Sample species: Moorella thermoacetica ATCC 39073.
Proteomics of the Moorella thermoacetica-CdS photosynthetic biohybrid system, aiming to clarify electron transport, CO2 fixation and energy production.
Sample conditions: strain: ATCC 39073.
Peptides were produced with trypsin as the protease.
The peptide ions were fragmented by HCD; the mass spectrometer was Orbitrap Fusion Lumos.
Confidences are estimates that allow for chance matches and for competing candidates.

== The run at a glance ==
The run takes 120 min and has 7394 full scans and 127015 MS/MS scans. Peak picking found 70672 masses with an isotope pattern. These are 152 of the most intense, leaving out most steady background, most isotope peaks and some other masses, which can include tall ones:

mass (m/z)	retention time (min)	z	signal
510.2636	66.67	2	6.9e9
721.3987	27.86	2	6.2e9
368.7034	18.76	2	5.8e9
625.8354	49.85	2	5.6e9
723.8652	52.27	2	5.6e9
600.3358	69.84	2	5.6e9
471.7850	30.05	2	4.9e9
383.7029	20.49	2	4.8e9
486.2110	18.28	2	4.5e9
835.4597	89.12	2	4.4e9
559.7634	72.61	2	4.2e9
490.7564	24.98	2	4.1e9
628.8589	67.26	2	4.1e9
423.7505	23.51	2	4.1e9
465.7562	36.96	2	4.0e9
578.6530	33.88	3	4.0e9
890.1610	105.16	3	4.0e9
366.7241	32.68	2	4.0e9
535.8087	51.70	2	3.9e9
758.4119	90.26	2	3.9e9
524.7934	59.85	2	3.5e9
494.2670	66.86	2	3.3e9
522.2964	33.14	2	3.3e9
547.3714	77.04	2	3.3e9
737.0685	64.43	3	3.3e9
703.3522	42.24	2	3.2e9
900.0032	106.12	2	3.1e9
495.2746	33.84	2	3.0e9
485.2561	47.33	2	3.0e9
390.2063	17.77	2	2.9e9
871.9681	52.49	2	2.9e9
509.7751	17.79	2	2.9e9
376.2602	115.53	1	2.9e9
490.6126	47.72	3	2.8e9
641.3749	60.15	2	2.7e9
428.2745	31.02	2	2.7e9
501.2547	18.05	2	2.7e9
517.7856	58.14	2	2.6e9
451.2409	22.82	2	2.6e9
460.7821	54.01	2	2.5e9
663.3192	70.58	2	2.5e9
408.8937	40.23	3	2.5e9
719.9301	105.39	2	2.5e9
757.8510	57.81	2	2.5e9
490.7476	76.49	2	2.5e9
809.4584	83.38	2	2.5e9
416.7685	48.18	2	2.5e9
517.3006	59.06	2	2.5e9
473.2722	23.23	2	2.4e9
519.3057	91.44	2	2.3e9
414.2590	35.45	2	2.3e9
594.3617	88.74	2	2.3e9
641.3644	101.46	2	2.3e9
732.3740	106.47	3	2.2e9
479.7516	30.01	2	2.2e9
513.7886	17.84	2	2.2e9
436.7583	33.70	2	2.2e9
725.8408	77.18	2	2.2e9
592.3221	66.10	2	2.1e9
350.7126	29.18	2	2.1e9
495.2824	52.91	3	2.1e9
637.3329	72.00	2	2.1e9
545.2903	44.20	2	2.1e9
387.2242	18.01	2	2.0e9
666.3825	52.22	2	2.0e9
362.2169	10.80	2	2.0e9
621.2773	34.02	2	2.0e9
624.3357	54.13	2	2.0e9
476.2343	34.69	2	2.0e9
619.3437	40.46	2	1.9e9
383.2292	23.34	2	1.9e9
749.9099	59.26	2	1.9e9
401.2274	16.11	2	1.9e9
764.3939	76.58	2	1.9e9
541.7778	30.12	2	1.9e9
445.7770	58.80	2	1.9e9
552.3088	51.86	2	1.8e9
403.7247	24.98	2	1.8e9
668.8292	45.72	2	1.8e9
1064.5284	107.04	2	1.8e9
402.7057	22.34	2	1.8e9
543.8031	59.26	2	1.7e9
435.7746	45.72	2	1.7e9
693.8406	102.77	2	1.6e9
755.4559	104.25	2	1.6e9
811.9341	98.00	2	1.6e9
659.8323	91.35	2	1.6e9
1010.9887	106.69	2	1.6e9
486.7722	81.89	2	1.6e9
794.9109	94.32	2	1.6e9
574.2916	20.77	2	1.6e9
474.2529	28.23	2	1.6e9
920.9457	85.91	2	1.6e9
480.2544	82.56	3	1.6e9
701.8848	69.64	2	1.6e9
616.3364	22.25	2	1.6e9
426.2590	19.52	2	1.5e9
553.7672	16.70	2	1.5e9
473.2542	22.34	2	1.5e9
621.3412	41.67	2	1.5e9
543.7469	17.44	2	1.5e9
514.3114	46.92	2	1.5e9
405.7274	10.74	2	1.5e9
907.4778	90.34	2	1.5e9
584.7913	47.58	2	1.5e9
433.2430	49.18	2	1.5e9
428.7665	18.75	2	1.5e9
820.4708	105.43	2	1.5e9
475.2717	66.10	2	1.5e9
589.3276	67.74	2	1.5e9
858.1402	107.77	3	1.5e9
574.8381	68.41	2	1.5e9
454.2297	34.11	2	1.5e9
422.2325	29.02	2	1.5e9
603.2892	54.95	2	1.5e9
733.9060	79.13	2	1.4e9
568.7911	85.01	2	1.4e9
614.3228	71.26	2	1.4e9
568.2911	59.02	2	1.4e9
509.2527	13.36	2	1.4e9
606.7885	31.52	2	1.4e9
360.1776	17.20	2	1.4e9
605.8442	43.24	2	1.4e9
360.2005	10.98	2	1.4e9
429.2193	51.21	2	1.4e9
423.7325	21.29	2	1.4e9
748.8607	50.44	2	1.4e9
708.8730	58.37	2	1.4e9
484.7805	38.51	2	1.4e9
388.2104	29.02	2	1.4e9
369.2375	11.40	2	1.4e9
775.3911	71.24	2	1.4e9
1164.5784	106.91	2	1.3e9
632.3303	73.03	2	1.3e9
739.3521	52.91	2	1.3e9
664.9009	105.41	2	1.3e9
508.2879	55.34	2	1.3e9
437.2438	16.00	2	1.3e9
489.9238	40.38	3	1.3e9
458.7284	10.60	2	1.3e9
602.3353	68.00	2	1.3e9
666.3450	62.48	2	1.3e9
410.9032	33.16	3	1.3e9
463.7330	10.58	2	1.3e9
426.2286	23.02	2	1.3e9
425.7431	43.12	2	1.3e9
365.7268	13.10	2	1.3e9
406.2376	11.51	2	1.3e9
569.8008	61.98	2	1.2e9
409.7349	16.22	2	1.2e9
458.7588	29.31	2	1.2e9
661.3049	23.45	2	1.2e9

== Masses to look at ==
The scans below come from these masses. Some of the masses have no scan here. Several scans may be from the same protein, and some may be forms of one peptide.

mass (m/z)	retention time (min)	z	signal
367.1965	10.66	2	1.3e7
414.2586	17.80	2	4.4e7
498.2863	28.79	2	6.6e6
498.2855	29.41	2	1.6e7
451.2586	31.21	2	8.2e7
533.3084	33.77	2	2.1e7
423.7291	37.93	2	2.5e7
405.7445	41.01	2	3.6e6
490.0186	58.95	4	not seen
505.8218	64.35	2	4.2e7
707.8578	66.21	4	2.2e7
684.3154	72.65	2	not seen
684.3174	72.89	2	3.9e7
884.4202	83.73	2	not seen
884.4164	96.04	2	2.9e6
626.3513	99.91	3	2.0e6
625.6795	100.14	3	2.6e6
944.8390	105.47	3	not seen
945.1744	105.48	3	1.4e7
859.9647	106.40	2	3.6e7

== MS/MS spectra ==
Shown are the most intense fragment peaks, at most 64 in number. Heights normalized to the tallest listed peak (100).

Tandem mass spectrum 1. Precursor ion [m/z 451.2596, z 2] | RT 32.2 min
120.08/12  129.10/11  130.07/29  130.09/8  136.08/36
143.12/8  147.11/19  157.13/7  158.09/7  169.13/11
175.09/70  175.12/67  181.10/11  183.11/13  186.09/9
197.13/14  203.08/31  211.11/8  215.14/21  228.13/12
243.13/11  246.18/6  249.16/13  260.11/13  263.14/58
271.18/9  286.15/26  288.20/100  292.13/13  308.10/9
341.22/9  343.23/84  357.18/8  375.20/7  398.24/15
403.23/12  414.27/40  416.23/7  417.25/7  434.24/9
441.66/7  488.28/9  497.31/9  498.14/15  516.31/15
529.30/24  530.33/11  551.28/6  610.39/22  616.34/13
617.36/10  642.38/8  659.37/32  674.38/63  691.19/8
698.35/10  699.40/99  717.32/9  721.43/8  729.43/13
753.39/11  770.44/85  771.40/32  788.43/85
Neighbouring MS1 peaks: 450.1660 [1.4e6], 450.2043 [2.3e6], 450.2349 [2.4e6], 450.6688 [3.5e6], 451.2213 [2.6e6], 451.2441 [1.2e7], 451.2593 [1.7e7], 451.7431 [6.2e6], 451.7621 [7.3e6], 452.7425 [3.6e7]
Annotated peaks:
ion	m/z
y1-17	158.09
y1	175.12
b2-17	211.11
b2	228.13
y2-17	271.18
y2	288.20
y3	403.23
y4	516.31
y5	617.36
y6	674.38
y7-17	771.40
y7	788.43
Likeliest peptide: INGTIDIR
ID confidence: 99%
Alternative assignments: nothing close
From: Chemotaxis protein CheA (Moth_0742, Q2RKH9)
Probably co-isolated: MAGLDAPVK, charge 2, m/z 451.24; its peaks: y1 147.11, b2 203.08, y2 246.18, b3 260.11, y3 343.23, y4 414.27, y5 529.30, y6 642.38, y7 699.40, y8 770.44

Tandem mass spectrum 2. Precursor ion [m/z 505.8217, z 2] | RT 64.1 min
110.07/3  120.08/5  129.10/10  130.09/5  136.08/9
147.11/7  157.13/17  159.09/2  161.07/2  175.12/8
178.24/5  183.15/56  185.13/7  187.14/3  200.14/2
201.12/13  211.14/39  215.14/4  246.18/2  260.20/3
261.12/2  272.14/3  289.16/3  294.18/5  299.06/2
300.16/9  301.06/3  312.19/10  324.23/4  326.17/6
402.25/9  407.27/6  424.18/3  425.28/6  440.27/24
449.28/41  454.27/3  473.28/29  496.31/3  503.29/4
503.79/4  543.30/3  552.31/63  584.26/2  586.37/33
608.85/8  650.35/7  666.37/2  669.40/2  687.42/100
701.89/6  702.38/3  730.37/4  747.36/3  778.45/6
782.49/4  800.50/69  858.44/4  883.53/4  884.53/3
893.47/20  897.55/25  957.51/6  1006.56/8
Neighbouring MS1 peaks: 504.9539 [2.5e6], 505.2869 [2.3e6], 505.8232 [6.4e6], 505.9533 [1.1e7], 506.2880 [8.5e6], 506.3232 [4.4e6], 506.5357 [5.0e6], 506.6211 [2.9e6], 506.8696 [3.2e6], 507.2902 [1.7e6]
Annotated peaks:
ion	m/z
y1	175.12
a2	183.15
internal LT-28	187.14
b2	211.14
internal LT	215.14
y2-17	272.14
y2	289.16
internal PLT-18	294.18
internal PLT	312.19
b3	324.23
y3	402.25
b4-18	407.27
b4	425.28
y8-18^2	440.27
y8^2	449.28
y4	473.28
internal PLTLA	496.31
y5	586.37
y6-18	669.40
y6	687.42
y7-18	782.49
y7	800.50
y8	897.55
Likeliest peptide: LPLTLAINR
ID confidence: 99%
Alternative assignments: nothing close
From: Chemotaxis protein CheA (Moth_0742, Q2RKH9)
Probably co-isolated: LADIPIDKFEQVK, charge 3, m/z 505.95; its peaks: y1 147.11, b2 185.13, y2 246.18, b3 300.16, y5 650.35, y6 778.45, y7 893.47, y8 1006.56

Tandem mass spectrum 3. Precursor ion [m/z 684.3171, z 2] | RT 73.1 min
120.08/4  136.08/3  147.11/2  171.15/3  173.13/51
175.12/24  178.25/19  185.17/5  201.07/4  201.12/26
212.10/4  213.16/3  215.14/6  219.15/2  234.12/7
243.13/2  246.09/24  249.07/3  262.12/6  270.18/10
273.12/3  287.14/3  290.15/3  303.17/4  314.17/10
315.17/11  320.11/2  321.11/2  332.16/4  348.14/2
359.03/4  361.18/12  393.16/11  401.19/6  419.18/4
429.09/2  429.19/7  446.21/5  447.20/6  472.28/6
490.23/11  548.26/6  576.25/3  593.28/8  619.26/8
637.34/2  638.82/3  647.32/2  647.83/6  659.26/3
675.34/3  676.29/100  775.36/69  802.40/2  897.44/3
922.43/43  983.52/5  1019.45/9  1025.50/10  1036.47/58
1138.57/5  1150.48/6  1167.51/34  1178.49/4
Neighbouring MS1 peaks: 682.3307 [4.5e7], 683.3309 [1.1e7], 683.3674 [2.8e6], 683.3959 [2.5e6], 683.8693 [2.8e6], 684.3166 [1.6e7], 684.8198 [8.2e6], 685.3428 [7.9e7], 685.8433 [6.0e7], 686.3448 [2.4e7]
Annotated peaks:
ion	m/z
imm(F)	120.08
a2	173.13
y1	175.12
b2	201.12
internal NF-28	234.12
internal MN	246.09
internal NF	262.12
y2-17	273.12
y2	290.15
b3	332.16
y3	361.18
internal MNF	393.16
b4-17	429.19
b4	446.21
y4	490.23
b5-17	576.25
b5	593.28
y5	619.26
y6-17	659.26
y6	676.29
y7	775.36
y8	922.43
y9-17	1019.45
y9	1036.47
y10-17	1150.48
y10	1167.51
Likeliest peptide: SLMNFVGEEADR
ID confidence: 99%
Alternative assignments: nothing close
From: Chemotaxis protein CheA (Moth_0742, Q2RKH9)

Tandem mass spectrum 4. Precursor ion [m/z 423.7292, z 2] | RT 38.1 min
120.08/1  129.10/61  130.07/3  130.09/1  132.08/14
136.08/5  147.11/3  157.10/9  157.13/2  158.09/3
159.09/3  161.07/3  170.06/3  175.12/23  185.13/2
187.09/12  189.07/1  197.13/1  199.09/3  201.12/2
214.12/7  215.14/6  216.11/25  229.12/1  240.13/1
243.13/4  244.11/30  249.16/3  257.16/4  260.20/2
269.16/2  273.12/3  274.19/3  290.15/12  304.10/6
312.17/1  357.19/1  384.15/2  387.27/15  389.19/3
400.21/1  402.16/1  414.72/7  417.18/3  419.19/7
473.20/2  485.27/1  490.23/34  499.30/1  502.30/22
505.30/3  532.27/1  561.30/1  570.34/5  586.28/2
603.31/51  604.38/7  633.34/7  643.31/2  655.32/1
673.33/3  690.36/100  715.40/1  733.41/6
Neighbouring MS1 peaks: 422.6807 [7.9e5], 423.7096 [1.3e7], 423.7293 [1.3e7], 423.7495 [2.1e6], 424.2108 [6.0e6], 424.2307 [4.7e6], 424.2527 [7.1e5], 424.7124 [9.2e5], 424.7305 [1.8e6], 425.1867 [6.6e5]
Annotated peaks:
ion	m/z
a2	129.10
b2	157.10
y1-17	158.09
internal GM-28	161.07
y1	175.12
internal GM	189.07
internal DI-28	201.12
b3	214.12
internal DI	229.12
y2-17	257.16
y2	274.19
internal GMD	304.10
y3	387.27
precursor-18^2	414.72
internal GMDI	417.18
y4-17	485.27
y4	502.30
y5	633.34
y6-17	673.33
y6	690.36
Likeliest peptide: GVGMDIVR
ID confidence: 99%
Alternative assignments: nothing close
From: Chemotaxis protein CheA (Moth_0742, Q2RKH9)
Probably co-isolated: GWLAEDR, charge 2, m/z 423.71; its peaks: b2 244.11, y2 290.15, b3 357.19, y3 419.19, y4 490.23, y5 603.31

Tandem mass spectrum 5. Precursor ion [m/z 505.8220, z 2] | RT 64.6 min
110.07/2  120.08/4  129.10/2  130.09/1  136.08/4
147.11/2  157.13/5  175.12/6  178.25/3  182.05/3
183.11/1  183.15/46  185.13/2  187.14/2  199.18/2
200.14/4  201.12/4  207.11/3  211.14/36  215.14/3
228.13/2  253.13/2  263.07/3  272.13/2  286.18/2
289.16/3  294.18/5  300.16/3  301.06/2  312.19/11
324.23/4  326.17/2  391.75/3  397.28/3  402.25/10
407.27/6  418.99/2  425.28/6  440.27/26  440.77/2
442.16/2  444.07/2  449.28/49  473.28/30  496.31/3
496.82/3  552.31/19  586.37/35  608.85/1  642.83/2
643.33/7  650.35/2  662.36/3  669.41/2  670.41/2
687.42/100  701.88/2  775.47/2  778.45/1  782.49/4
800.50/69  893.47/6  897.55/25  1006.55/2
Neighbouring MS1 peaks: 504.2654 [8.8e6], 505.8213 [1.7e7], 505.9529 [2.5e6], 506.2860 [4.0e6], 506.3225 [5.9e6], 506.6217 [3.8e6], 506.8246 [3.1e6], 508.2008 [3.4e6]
Same precursor as scan 2 and at about the same time. Recurring here: scan 2's y2, y3, y4, y5, y6, y7, y8 and y8^2.
Annotated peaks:
ion	m/z
y1	175.12
a2	183.15
internal LT-28	187.14
internal IN-28	200.14
b2	211.14
internal LT	215.14
internal IN	228.13
y2-17	272.13
internal TLA	286.18
y2	289.16
internal PLT-18	294.18
internal PLT	312.19
b3	324.23
y7-18^2	391.75
a4	397.28
y3	402.25
b4-18	407.27
b4	425.28
y8-18^2	440.27
y8-17^2	440.77
y8^2	449.28
y4	473.28
internal PLTLA	496.31
precursor-18^2	496.82
y5	586.37
y6-18	669.41
y6	687.42
y7-18	782.49
y7	800.50
y8	897.55
Likeliest peptide: LPLTLAINR
ID confidence: 99%
Alternative assignments: nothing close
From: Chemotaxis protein CheA (Moth_0742, Q2RKH9)
Probably co-isolated: LADIPIDKFEQVK, charge 3, m/z 505.95; its peaks: y1 147.11, b2 185.13, b3 300.16, y5 650.35, y6 778.45, y7 893.47, y8 1006.55

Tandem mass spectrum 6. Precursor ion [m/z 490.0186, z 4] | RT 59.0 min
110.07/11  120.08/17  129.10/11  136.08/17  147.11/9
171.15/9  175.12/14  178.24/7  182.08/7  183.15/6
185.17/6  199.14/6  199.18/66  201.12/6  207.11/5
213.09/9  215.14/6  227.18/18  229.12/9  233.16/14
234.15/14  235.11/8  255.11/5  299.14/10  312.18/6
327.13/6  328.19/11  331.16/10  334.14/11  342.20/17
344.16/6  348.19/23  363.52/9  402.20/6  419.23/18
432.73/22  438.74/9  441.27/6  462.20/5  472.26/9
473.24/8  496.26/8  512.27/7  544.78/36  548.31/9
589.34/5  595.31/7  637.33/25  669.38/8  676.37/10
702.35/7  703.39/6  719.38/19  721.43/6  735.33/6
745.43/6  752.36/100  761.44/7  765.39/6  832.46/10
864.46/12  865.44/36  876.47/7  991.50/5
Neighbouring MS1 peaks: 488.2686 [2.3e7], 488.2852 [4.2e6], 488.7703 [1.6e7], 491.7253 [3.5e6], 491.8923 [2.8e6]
Annotated peaks:
ion	m/z
imm(H)	110.07
a2	171.15
y1	175.12
b2	199.14
y2	312.18
b3	328.19
internal VEI	342.20
y9^3	363.52
y7^2	438.74
b4	441.27
y8^2	496.26
y9^2	544.78
y4	548.31
y10^2	595.31
b6	669.38
y5	676.37
y12^2	702.35
b14-17^2	765.39
y7	876.47
y8	991.50
Likeliest peptide: VVEIIDVTPDSIQHVHR
ID confidence: 99%
Alternative assignments: nothing close
From: Chemotaxis protein CheA (Moth_0742, Q2RKH9)

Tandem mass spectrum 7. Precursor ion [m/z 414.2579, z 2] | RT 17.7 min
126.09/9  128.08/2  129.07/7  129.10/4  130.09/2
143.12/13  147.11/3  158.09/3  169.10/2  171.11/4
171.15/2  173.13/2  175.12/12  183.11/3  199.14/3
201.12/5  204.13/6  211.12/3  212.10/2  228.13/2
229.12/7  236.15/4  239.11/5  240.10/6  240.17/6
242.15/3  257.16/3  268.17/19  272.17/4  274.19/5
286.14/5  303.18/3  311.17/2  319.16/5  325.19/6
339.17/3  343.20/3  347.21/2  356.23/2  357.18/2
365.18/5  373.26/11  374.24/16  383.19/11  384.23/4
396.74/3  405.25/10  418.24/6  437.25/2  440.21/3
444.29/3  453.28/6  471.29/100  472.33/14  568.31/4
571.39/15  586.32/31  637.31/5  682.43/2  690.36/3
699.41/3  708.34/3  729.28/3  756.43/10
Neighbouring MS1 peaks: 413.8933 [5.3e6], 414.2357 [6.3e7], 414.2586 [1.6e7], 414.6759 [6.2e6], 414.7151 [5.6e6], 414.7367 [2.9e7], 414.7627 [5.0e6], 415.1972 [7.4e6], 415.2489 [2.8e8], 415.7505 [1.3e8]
Annotated peaks:
ion	m/z
y1-17	158.09
y1	175.12
b2-18	239.11
b2-17	240.10
y2-17	257.16
y2	274.19
b3-17	339.17
y3-17	356.23
y3	373.26
precursor-18^2	405.25
b4-18	437.25
y4	472.33
y5	571.39
y6-17	682.43
Likeliest peptide: QQVVVVR
ID confidence: 99%
Alternative assignments: nothing close
From: Chemotaxis protein CheA (Moth_0742, Q2RKH9)

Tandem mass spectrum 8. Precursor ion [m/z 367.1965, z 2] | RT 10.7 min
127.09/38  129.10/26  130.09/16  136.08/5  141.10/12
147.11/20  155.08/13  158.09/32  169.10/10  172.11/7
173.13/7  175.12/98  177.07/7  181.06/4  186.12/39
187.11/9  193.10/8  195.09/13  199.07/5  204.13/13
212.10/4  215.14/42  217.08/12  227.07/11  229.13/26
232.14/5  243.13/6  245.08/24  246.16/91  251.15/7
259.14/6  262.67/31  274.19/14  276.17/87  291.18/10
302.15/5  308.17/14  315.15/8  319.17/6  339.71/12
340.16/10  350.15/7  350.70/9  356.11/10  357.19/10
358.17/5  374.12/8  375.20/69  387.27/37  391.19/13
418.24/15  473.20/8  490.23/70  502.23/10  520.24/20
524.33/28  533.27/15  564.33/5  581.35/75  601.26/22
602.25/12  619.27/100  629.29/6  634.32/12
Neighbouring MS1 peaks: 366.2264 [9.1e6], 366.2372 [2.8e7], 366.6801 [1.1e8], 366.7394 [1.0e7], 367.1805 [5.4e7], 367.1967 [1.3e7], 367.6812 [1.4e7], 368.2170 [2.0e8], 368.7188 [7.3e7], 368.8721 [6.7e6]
Annotated peaks:
ion	m/z
y1-17	158.09
a2	173.13
y1	175.12
y2	232.14
y3-17	302.15
y3	319.17
y4	418.24
y5	533.27
y6	634.32
Likeliest peptide: VTDVSGR
ID confidence: 90%
Alternative assignments: nothing close
From: Chemotaxis protein CheA (Moth_0742, Q2RKH9)

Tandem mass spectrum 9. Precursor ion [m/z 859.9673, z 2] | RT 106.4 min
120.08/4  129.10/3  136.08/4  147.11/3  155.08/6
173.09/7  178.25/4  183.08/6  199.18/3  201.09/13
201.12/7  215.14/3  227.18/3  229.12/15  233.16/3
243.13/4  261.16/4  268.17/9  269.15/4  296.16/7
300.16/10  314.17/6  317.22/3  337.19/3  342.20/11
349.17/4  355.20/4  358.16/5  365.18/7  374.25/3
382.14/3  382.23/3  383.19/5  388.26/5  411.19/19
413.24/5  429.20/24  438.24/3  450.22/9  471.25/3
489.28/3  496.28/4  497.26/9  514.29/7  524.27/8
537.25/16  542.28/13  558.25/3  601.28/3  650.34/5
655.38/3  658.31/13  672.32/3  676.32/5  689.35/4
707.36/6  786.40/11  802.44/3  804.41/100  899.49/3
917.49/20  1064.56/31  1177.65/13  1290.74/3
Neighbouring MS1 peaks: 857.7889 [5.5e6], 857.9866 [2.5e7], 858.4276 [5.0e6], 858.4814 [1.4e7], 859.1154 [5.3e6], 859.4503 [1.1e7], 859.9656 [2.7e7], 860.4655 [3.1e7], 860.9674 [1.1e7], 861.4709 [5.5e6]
Annotated peaks:
ion	m/z
imm(F)	120.08
y1-18	129.10
y1	147.11
internal PG	155.08
a2	173.09
b2-18	183.08
internal LI-28	199.18
b2	201.09
internal LS	201.12
internal LI	227.18
internal LD	229.12
internal IF-28	233.16
internal IF	261.16
internal LPG	268.17
b3-18	296.16
internal ALD	300.16
b3	314.17
internal LDL	342.20
y3	349.17
internal PGLS	355.20
internal LIF	374.25
b4-18	411.19
internal ALDL	413.24
b4	429.20
y4	450.22
a5	514.29
b5-18	524.27
y5	537.25
b5	542.28
y6	650.34
y7-18	689.35
y7	707.36
y8-18	786.40
b7	802.44
y8	804.41
y9-18	899.49
y9	917.49
y10	1064.56
y11	1177.65
y12	1290.74
Likeliest peptide: EALDLIFLPGLSTSDK
ID confidence: 99%
Alternative assignments: nothing close
From: Chemotaxis protein CheA (Moth_0742, Q2RKH9)

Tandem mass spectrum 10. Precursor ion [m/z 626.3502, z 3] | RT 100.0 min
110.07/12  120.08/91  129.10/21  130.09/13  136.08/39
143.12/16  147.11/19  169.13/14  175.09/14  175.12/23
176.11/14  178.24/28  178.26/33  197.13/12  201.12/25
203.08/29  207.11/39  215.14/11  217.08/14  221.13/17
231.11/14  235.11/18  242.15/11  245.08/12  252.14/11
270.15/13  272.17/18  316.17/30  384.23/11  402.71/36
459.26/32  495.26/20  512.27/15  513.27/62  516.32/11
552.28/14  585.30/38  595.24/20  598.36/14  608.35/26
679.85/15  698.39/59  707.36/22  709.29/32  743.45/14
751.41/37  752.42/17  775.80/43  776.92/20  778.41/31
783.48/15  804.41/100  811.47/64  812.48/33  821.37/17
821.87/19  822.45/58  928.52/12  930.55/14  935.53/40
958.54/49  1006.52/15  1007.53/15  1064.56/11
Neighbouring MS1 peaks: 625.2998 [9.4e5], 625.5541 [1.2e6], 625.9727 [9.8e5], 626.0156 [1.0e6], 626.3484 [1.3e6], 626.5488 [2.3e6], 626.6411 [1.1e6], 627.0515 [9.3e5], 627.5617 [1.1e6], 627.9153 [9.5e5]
Annotated peaks:
ion	m/z
imm(F)	120.08
y1-18	129.10
y1-17	130.09
y1	147.11
y3^2	175.09
y8^2	402.71
y9^2	459.26
b5	585.30
b6	698.39
y7	707.36
y14-17^2	751.41
y8	804.41
b7	811.47
a8	930.55
b8	958.54
y10	1064.56
Likeliest peptide: REALDLIFLPGLSTSDK as its M+2 isotope
ID confidence: 99%
Alternative assignments: nothing close
From: Chemotaxis protein CheA (Moth_0742, Q2RKH9)

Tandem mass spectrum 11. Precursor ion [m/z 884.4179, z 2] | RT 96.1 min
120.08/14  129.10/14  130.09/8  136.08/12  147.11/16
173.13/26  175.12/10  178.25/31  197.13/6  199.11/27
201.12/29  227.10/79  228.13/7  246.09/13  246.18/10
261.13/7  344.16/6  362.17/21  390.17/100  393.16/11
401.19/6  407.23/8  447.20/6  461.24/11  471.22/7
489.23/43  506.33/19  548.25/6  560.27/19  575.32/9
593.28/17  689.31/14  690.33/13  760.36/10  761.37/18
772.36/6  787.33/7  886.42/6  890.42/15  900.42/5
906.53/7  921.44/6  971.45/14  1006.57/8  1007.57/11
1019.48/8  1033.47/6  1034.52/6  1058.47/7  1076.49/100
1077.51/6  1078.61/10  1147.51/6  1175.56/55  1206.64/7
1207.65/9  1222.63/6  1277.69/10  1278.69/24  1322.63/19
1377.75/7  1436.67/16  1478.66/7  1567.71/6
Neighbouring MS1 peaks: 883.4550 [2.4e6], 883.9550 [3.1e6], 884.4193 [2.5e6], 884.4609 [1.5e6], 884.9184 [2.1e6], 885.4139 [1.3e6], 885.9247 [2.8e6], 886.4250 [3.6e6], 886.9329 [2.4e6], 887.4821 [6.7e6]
Relative to scan 3, this peptide measures about 400.20 Da heavier. The peaks in common include that scan's b2 and b5. Shifted by that mass: that scan's y1 to 575.32 (y5 here), y3 to 761.37 (y7 here), y4 to 890.42 (y8 here), y5 to 1019.48 (y9 here), y6 to 1076.49 (y10 here).
Annotated peaks:
ion	m/z
imm(F)	120.08
a2	173.13
b2	201.12
internal MNF	393.16
y5	575.32
b5	593.28
y6	690.33
y7	761.37
y8	890.42
y9	1019.48
y10-18	1058.47
y10	1076.49
y11	1175.56
y12	1322.63
y13	1436.67
b13	1478.66
y14	1567.71
Likeliest peptide: SLMNFVGEEADRELAS
ID confidence: 99%
Alternative assignments: nothing close
From: Chemotaxis protein CheA (Moth_0742, Q2RKH9)

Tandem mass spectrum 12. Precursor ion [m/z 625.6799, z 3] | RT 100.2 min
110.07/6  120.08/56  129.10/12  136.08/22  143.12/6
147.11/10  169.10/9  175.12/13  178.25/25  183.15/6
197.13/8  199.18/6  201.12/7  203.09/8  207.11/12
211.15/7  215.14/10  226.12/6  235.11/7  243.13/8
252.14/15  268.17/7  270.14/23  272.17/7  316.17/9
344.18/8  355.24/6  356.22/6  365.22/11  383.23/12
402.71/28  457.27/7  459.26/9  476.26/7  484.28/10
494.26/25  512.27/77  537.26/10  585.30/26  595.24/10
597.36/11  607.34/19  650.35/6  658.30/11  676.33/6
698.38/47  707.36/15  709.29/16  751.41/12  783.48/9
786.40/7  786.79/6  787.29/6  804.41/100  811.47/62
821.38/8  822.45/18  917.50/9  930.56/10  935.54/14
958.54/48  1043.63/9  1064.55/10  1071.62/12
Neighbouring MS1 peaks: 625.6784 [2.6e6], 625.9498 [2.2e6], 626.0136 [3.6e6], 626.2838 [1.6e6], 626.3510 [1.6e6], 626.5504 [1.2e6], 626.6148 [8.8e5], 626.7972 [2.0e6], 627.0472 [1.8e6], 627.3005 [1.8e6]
Compared with scan 9, this peptide measures about 156.10 Da heavier. Recurring here: scan 9's y1, y5, y6, y7, y8, y9 and y10. Shifted by that mass: scan 9's b4 to 585.30 (b5 here), b5 to 698.38 (b6 here), b7 to 958.54 (b8 here).
Annotated peaks:
ion	m/z
imm(F)	120.08
y1-18	129.10
y1	147.11
internal LP-28	183.15
internal LS	201.12
internal LP	211.15
internal LPG	268.17
y8^2	402.71
y9^2	459.26
y5	537.26
b5	585.30
y6	650.35
b6	698.38
y7	707.36
y14-17^2	751.41
y8-18	786.40
y8	804.41
b7	811.47
y9	917.50
b8	958.54
a9	1043.63
y10	1064.55
b9	1071.62
Likeliest peptide: REALDLIFLPGLSTSDK
ID confidence: 99%
Alternative assignments: nothing close
From: Chemotaxis protein CheA (Moth_0742, Q2RKH9)

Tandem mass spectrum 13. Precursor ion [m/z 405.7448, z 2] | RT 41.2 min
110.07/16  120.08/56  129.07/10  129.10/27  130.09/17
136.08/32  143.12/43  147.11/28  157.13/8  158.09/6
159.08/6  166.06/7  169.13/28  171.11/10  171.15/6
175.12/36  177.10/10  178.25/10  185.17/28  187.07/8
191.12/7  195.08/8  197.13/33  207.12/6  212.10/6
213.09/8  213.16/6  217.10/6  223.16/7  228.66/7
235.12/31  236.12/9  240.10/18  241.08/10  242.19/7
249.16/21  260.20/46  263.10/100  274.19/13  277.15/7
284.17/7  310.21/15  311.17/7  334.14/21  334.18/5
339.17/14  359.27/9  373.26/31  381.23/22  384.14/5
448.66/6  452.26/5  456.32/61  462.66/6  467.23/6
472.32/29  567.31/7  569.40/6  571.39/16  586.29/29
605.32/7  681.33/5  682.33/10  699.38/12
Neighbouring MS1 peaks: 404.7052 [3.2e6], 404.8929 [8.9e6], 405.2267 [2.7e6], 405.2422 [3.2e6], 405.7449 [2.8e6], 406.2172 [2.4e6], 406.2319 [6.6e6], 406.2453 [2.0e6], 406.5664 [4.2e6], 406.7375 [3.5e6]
Against scan 7, this peptide measures about 17.03 Da lighter. The peaks in common include that scan's y1, y2, y3, y4 and y5.
Annotated peaks:
ion	m/z
y1-17	158.09
y1	175.12
a2	212.10
b2	240.10
y2	274.19
a3	311.17
b3	339.17
y3	373.26
y4	472.32
y5	571.39
Likeliest peptide: [Gln->pyro-Glu]-QQVVVVR
ID confidence: 99%
Alternative assignments: nothing close
From: Chemotaxis protein CheA (Moth_0742, Q2RKH9)

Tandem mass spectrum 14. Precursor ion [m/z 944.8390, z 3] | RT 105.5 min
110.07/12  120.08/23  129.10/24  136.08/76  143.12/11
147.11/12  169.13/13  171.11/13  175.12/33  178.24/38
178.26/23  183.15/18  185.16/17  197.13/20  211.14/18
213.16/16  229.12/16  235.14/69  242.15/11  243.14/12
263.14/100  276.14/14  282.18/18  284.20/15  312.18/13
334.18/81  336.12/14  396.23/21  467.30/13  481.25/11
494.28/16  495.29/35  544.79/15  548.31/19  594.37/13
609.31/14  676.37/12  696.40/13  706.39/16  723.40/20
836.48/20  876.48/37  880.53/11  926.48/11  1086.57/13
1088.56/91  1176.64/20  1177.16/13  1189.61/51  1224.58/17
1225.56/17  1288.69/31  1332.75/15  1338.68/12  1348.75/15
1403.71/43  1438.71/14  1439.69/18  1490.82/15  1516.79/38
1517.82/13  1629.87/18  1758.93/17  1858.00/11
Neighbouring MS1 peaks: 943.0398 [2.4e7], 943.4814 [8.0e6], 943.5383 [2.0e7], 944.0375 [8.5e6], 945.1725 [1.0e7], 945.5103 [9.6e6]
Against scan 6, the neutral mass is about 875.45 Da heavier. Recurring here: scan 6's y1, y2, y4, y5 and y9^2.
Annotated peaks:
ion	m/z
imm(H)	110.07
imm(F)	120.08
imm(Y)	136.08
y1	175.12
internal PL-28	183.15
internal PL	211.14
internal VE	229.12
a2	235.14
internal IQ	242.15
internal EI	243.14
b2	263.14
internal PLA	282.18
y2	312.18
b3	334.18
internal PLAN	396.23
b4	481.25
y9^2	544.79
y4	548.31
internal PLANVV	594.37
y5	676.37
b8	876.48
y9	1088.56
y21^2	1176.64
y10	1189.61
y11	1288.69
y12	1403.71
y13	1516.79
y14	1629.87
y15	1758.93
y16	1858.00
Likeliest peptide: VYAFPLANVVEIIDVTPDSIQHVHR
ID confidence: 99%
Alternative assignments: nothing close
From: Chemotaxis protein CheA (Moth_0742, Q2RKH9)

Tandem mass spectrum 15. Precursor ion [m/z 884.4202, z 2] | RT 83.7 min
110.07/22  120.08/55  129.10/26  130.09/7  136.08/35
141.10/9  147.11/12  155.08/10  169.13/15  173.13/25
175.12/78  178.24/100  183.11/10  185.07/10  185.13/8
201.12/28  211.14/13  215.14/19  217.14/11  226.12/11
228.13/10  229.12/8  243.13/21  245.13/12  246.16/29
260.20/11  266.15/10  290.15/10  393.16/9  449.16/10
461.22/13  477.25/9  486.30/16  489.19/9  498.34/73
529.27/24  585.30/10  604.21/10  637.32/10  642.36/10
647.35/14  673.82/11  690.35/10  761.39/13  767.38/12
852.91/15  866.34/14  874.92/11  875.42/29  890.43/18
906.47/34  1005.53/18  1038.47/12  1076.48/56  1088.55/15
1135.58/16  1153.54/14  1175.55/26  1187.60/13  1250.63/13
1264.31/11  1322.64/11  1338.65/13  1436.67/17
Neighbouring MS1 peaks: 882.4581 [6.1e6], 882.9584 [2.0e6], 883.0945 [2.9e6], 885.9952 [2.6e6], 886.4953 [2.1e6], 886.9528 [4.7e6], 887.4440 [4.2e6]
Same precursor as scan 11, but 12 min earlier. Recurring here: scan 11's b2, y6, y7, y8, y10, y11, y12 and y13.
Annotated peaks:
ion	m/z
imm(F)	120.08
a2	173.13
b2-18	183.11
b2	201.12
internal MNF	393.16
y6	690.35
y7	761.39
precursor-18^2	875.42
y8	890.43
y10	1076.48
y11	1175.55
y12	1322.64
y13	1436.67
Likeliest peptide: SLMNFVGEEADRELAS
ID confidence: 90%
Alternative assignments: nothing close
From: Chemotaxis protein CheA (Moth_0742, Q2RKH9)

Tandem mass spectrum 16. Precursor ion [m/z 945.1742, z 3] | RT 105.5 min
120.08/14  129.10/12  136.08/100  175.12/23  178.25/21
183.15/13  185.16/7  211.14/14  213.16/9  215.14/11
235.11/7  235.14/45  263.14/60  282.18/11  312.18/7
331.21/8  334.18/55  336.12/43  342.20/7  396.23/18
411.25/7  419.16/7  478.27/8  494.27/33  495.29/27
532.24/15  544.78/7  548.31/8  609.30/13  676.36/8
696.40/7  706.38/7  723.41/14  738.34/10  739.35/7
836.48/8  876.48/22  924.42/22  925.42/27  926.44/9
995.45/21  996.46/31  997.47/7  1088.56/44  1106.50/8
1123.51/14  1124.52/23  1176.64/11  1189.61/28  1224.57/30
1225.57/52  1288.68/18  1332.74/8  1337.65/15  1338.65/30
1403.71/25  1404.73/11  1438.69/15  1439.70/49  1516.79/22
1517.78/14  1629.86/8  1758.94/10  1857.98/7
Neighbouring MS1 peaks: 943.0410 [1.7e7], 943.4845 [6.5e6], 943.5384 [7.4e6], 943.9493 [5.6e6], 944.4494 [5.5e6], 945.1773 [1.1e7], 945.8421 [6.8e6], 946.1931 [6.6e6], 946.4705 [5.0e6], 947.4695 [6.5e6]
Annotated peaks:
ion	m/z
imm(F)	120.08
imm(Y)	136.08
y1	175.12
internal PL-28	183.15
internal PL	211.14
internal YA	235.11
a2	235.14
b2	263.14
internal PLA	282.18
y2	312.18
b3	334.18
internal VEI	342.20
internal PLAN	396.23
y3	411.25
y9^2	544.78
y4	548.31
y5	676.36
y7	876.48
y9	1088.56
y21^2	1176.64
y10	1189.61
y11	1288.68
y12	1403.71
y13	1516.79
y14	1629.86
y16	1857.98
Likeliest peptide: VYAFPLANVVEIIDVTPDSIQHVHR as its M+1 isotope
ID confidence: 99%
Alternative assignments: nothing close
From: Chemotaxis protein CheA (Moth_0742, Q2RKH9)

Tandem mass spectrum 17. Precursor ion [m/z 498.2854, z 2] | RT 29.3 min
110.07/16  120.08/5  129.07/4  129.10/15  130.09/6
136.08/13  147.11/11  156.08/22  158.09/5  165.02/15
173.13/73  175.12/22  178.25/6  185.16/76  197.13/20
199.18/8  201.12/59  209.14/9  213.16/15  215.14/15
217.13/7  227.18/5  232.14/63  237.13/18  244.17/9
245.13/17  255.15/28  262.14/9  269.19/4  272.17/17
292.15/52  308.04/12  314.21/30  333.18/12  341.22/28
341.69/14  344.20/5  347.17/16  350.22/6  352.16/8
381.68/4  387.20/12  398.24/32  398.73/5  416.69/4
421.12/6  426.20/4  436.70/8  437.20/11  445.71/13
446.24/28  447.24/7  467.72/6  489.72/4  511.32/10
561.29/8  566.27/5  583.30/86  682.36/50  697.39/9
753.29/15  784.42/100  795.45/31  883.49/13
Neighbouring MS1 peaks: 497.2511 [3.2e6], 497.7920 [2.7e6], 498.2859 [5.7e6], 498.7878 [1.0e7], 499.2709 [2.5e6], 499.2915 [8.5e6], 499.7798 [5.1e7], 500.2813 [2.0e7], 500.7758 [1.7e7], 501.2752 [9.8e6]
Annotated peaks:
ion	m/z
imm(H)	110.07
y1-17	158.09
a2	173.13
y1	175.12
internal LV-28	185.16
internal LL-28	199.18
b2	201.12
internal VH-28	209.14
internal LV	213.16
internal LL	227.18
y2	232.14
internal VH	237.13
y5^2	292.15
b3	314.21
y6^2	341.69
y3	347.17
internal LVH	350.22
internal HVD	352.16
y4	446.24
y5-17	566.27
y5	583.30
y6	682.36
y7	795.45
Likeliest peptide: SLLVHVDGR
ID confidence: 99%
Alternative assignments: nothing close
From: Chemotaxis protein CheA (Moth_0742, Q2RKH9)

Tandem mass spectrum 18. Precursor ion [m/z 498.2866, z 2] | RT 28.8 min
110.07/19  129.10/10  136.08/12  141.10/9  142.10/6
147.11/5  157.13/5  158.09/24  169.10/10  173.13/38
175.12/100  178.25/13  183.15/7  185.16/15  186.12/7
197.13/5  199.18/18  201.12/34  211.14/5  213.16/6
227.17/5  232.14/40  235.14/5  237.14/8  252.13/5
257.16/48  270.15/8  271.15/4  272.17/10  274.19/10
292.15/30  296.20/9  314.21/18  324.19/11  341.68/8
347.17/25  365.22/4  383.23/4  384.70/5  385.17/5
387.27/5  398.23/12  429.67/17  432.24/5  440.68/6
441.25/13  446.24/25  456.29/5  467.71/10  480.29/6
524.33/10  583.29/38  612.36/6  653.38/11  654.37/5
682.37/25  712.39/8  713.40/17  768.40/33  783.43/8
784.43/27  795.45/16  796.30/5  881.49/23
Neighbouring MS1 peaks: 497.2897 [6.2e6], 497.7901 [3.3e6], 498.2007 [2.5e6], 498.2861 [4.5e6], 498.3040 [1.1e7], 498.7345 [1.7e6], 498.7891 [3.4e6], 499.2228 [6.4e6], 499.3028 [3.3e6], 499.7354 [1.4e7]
The same precursor as scan 17 and at about the same time. The peaks in common include that scan's y2, y3, y4, y5, y5^2, y6, y6^2 and y7.
Annotated peaks:
ion	m/z
imm(H)	110.07
y1-17	158.09
a2	173.13
y1	175.12
internal LV-28	185.16
internal LL-28	199.18
b2	201.12
internal LV	213.16
internal LL	227.17
y2	232.14
internal VH	237.14
y5^2	292.15
b3-18	296.20
b3	314.21
y6^2	341.68
y3	347.17
y7^2	398.23
y4	446.24
y5	583.29
y6	682.37
y7	795.45
Likeliest peptide: SLLVHVDGR
ID confidence: 99%
Alternative assignments: nothing close
From: Chemotaxis protein CheA (Moth_0742, Q2RKH9)

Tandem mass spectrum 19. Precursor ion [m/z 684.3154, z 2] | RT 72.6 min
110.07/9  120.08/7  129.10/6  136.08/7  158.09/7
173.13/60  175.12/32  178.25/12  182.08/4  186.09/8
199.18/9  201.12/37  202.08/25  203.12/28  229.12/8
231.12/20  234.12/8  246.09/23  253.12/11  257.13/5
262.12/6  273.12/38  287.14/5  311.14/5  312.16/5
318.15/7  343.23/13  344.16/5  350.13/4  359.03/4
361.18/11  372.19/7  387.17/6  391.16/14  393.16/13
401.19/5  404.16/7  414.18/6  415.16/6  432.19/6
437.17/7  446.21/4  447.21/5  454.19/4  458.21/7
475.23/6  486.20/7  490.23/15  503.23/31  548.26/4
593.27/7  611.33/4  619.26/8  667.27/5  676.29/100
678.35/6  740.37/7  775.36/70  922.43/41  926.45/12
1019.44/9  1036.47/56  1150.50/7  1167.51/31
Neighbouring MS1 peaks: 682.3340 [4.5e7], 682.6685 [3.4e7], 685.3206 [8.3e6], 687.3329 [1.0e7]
Same precursor as scan 3 and at about the same time. The peaks in common include scan 3's y3, y4, y5, y6, y7, y8, y9 and y10.
Annotated peaks:
ion	m/z
imm(F)	120.08
y1-17	158.09
a2	173.13
y1	175.12
b2	201.12
internal NF-28	234.12
internal MN	246.09
internal NF	262.12
y2-17	273.12
y3-17	344.16
y3	361.18
internal MNF	393.16
b4	446.21
y4	490.23
b5	593.27
y5	619.26
y6	676.29
y7	775.36
y8	922.43
y9-17	1019.44
y9	1036.47
y10	1167.51
Likeliest peptide: SLMNFVGEEADR
ID confidence: 99%
Alternative assignments: nothing close
From: Chemotaxis protein CheA (Moth_0742, Q2RKH9)

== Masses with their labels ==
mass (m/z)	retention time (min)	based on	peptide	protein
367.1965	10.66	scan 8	VTDVSGR	Chemotaxis protein CheA (Q2RKH9)
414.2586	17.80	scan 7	QQVVVVR	Chemotaxis protein CheA (Q2RKH9)
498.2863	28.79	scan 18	SLLVHVDGR	Chemotaxis protein CheA (Q2RKH9)
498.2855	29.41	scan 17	SLLVHVDGR	Chemotaxis protein CheA (Q2RKH9)
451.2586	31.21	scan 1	INGTIDIR	Chemotaxis protein CheA (Q2RKH9)
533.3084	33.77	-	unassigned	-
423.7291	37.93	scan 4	GVGMDIVR	Chemotaxis protein CheA (Q2RKH9)
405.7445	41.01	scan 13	[Gln->pyro-Glu]-QQVVVVR	Chemotaxis protein CheA (Q2RKH9)
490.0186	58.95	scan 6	VVEIIDVTPDSIQHVHR	Chemotaxis protein CheA (Q2RKH9)
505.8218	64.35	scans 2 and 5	LPLTLAINR	Chemotaxis protein CheA (Q2RKH9)
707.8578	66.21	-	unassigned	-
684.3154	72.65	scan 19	SLMNFVGEEADR	Chemotaxis protein CheA (Q2RKH9)
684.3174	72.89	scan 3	SLMNFVGEEADR	Chemotaxis protein CheA (Q2RKH9)
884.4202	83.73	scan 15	SLMNFVGEEADRELAS	Chemotaxis protein CheA (Q2RKH9)
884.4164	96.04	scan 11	SLMNFVGEEADRELAS	Chemotaxis protein CheA (Q2RKH9)
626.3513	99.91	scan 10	REALDLIFLPGLSTSDK as its M+2 isotope	Chemotaxis protein CheA (Q2RKH9)
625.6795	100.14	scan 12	REALDLIFLPGLSTSDK	Chemotaxis protein CheA (Q2RKH9)
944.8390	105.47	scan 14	VYAFPLANVVEIIDVTPDSIQHVHR	Chemotaxis protein CheA (Q2RKH9)
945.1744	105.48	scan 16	VYAFPLANVVEIIDVTPDSIQHVHR as its M+1 isotope	Chemotaxis protein CheA (Q2RKH9)
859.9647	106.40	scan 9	EALDLIFLPGLSTSDK	Chemotaxis protein CheA (Q2RKH9)

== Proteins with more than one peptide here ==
- Scans 1, 2, 3, 4, 5, 6, 7, 8, 9, 10, 11, 12, 13, 14, 15, 16, 17, 18 and 19: 12 peptides of Chemotaxis protein CheA (Moth_0742, Q2RKH9). These scans cover residues 480-511, 517-524, 537-586 and 670-685 of its 685 residues.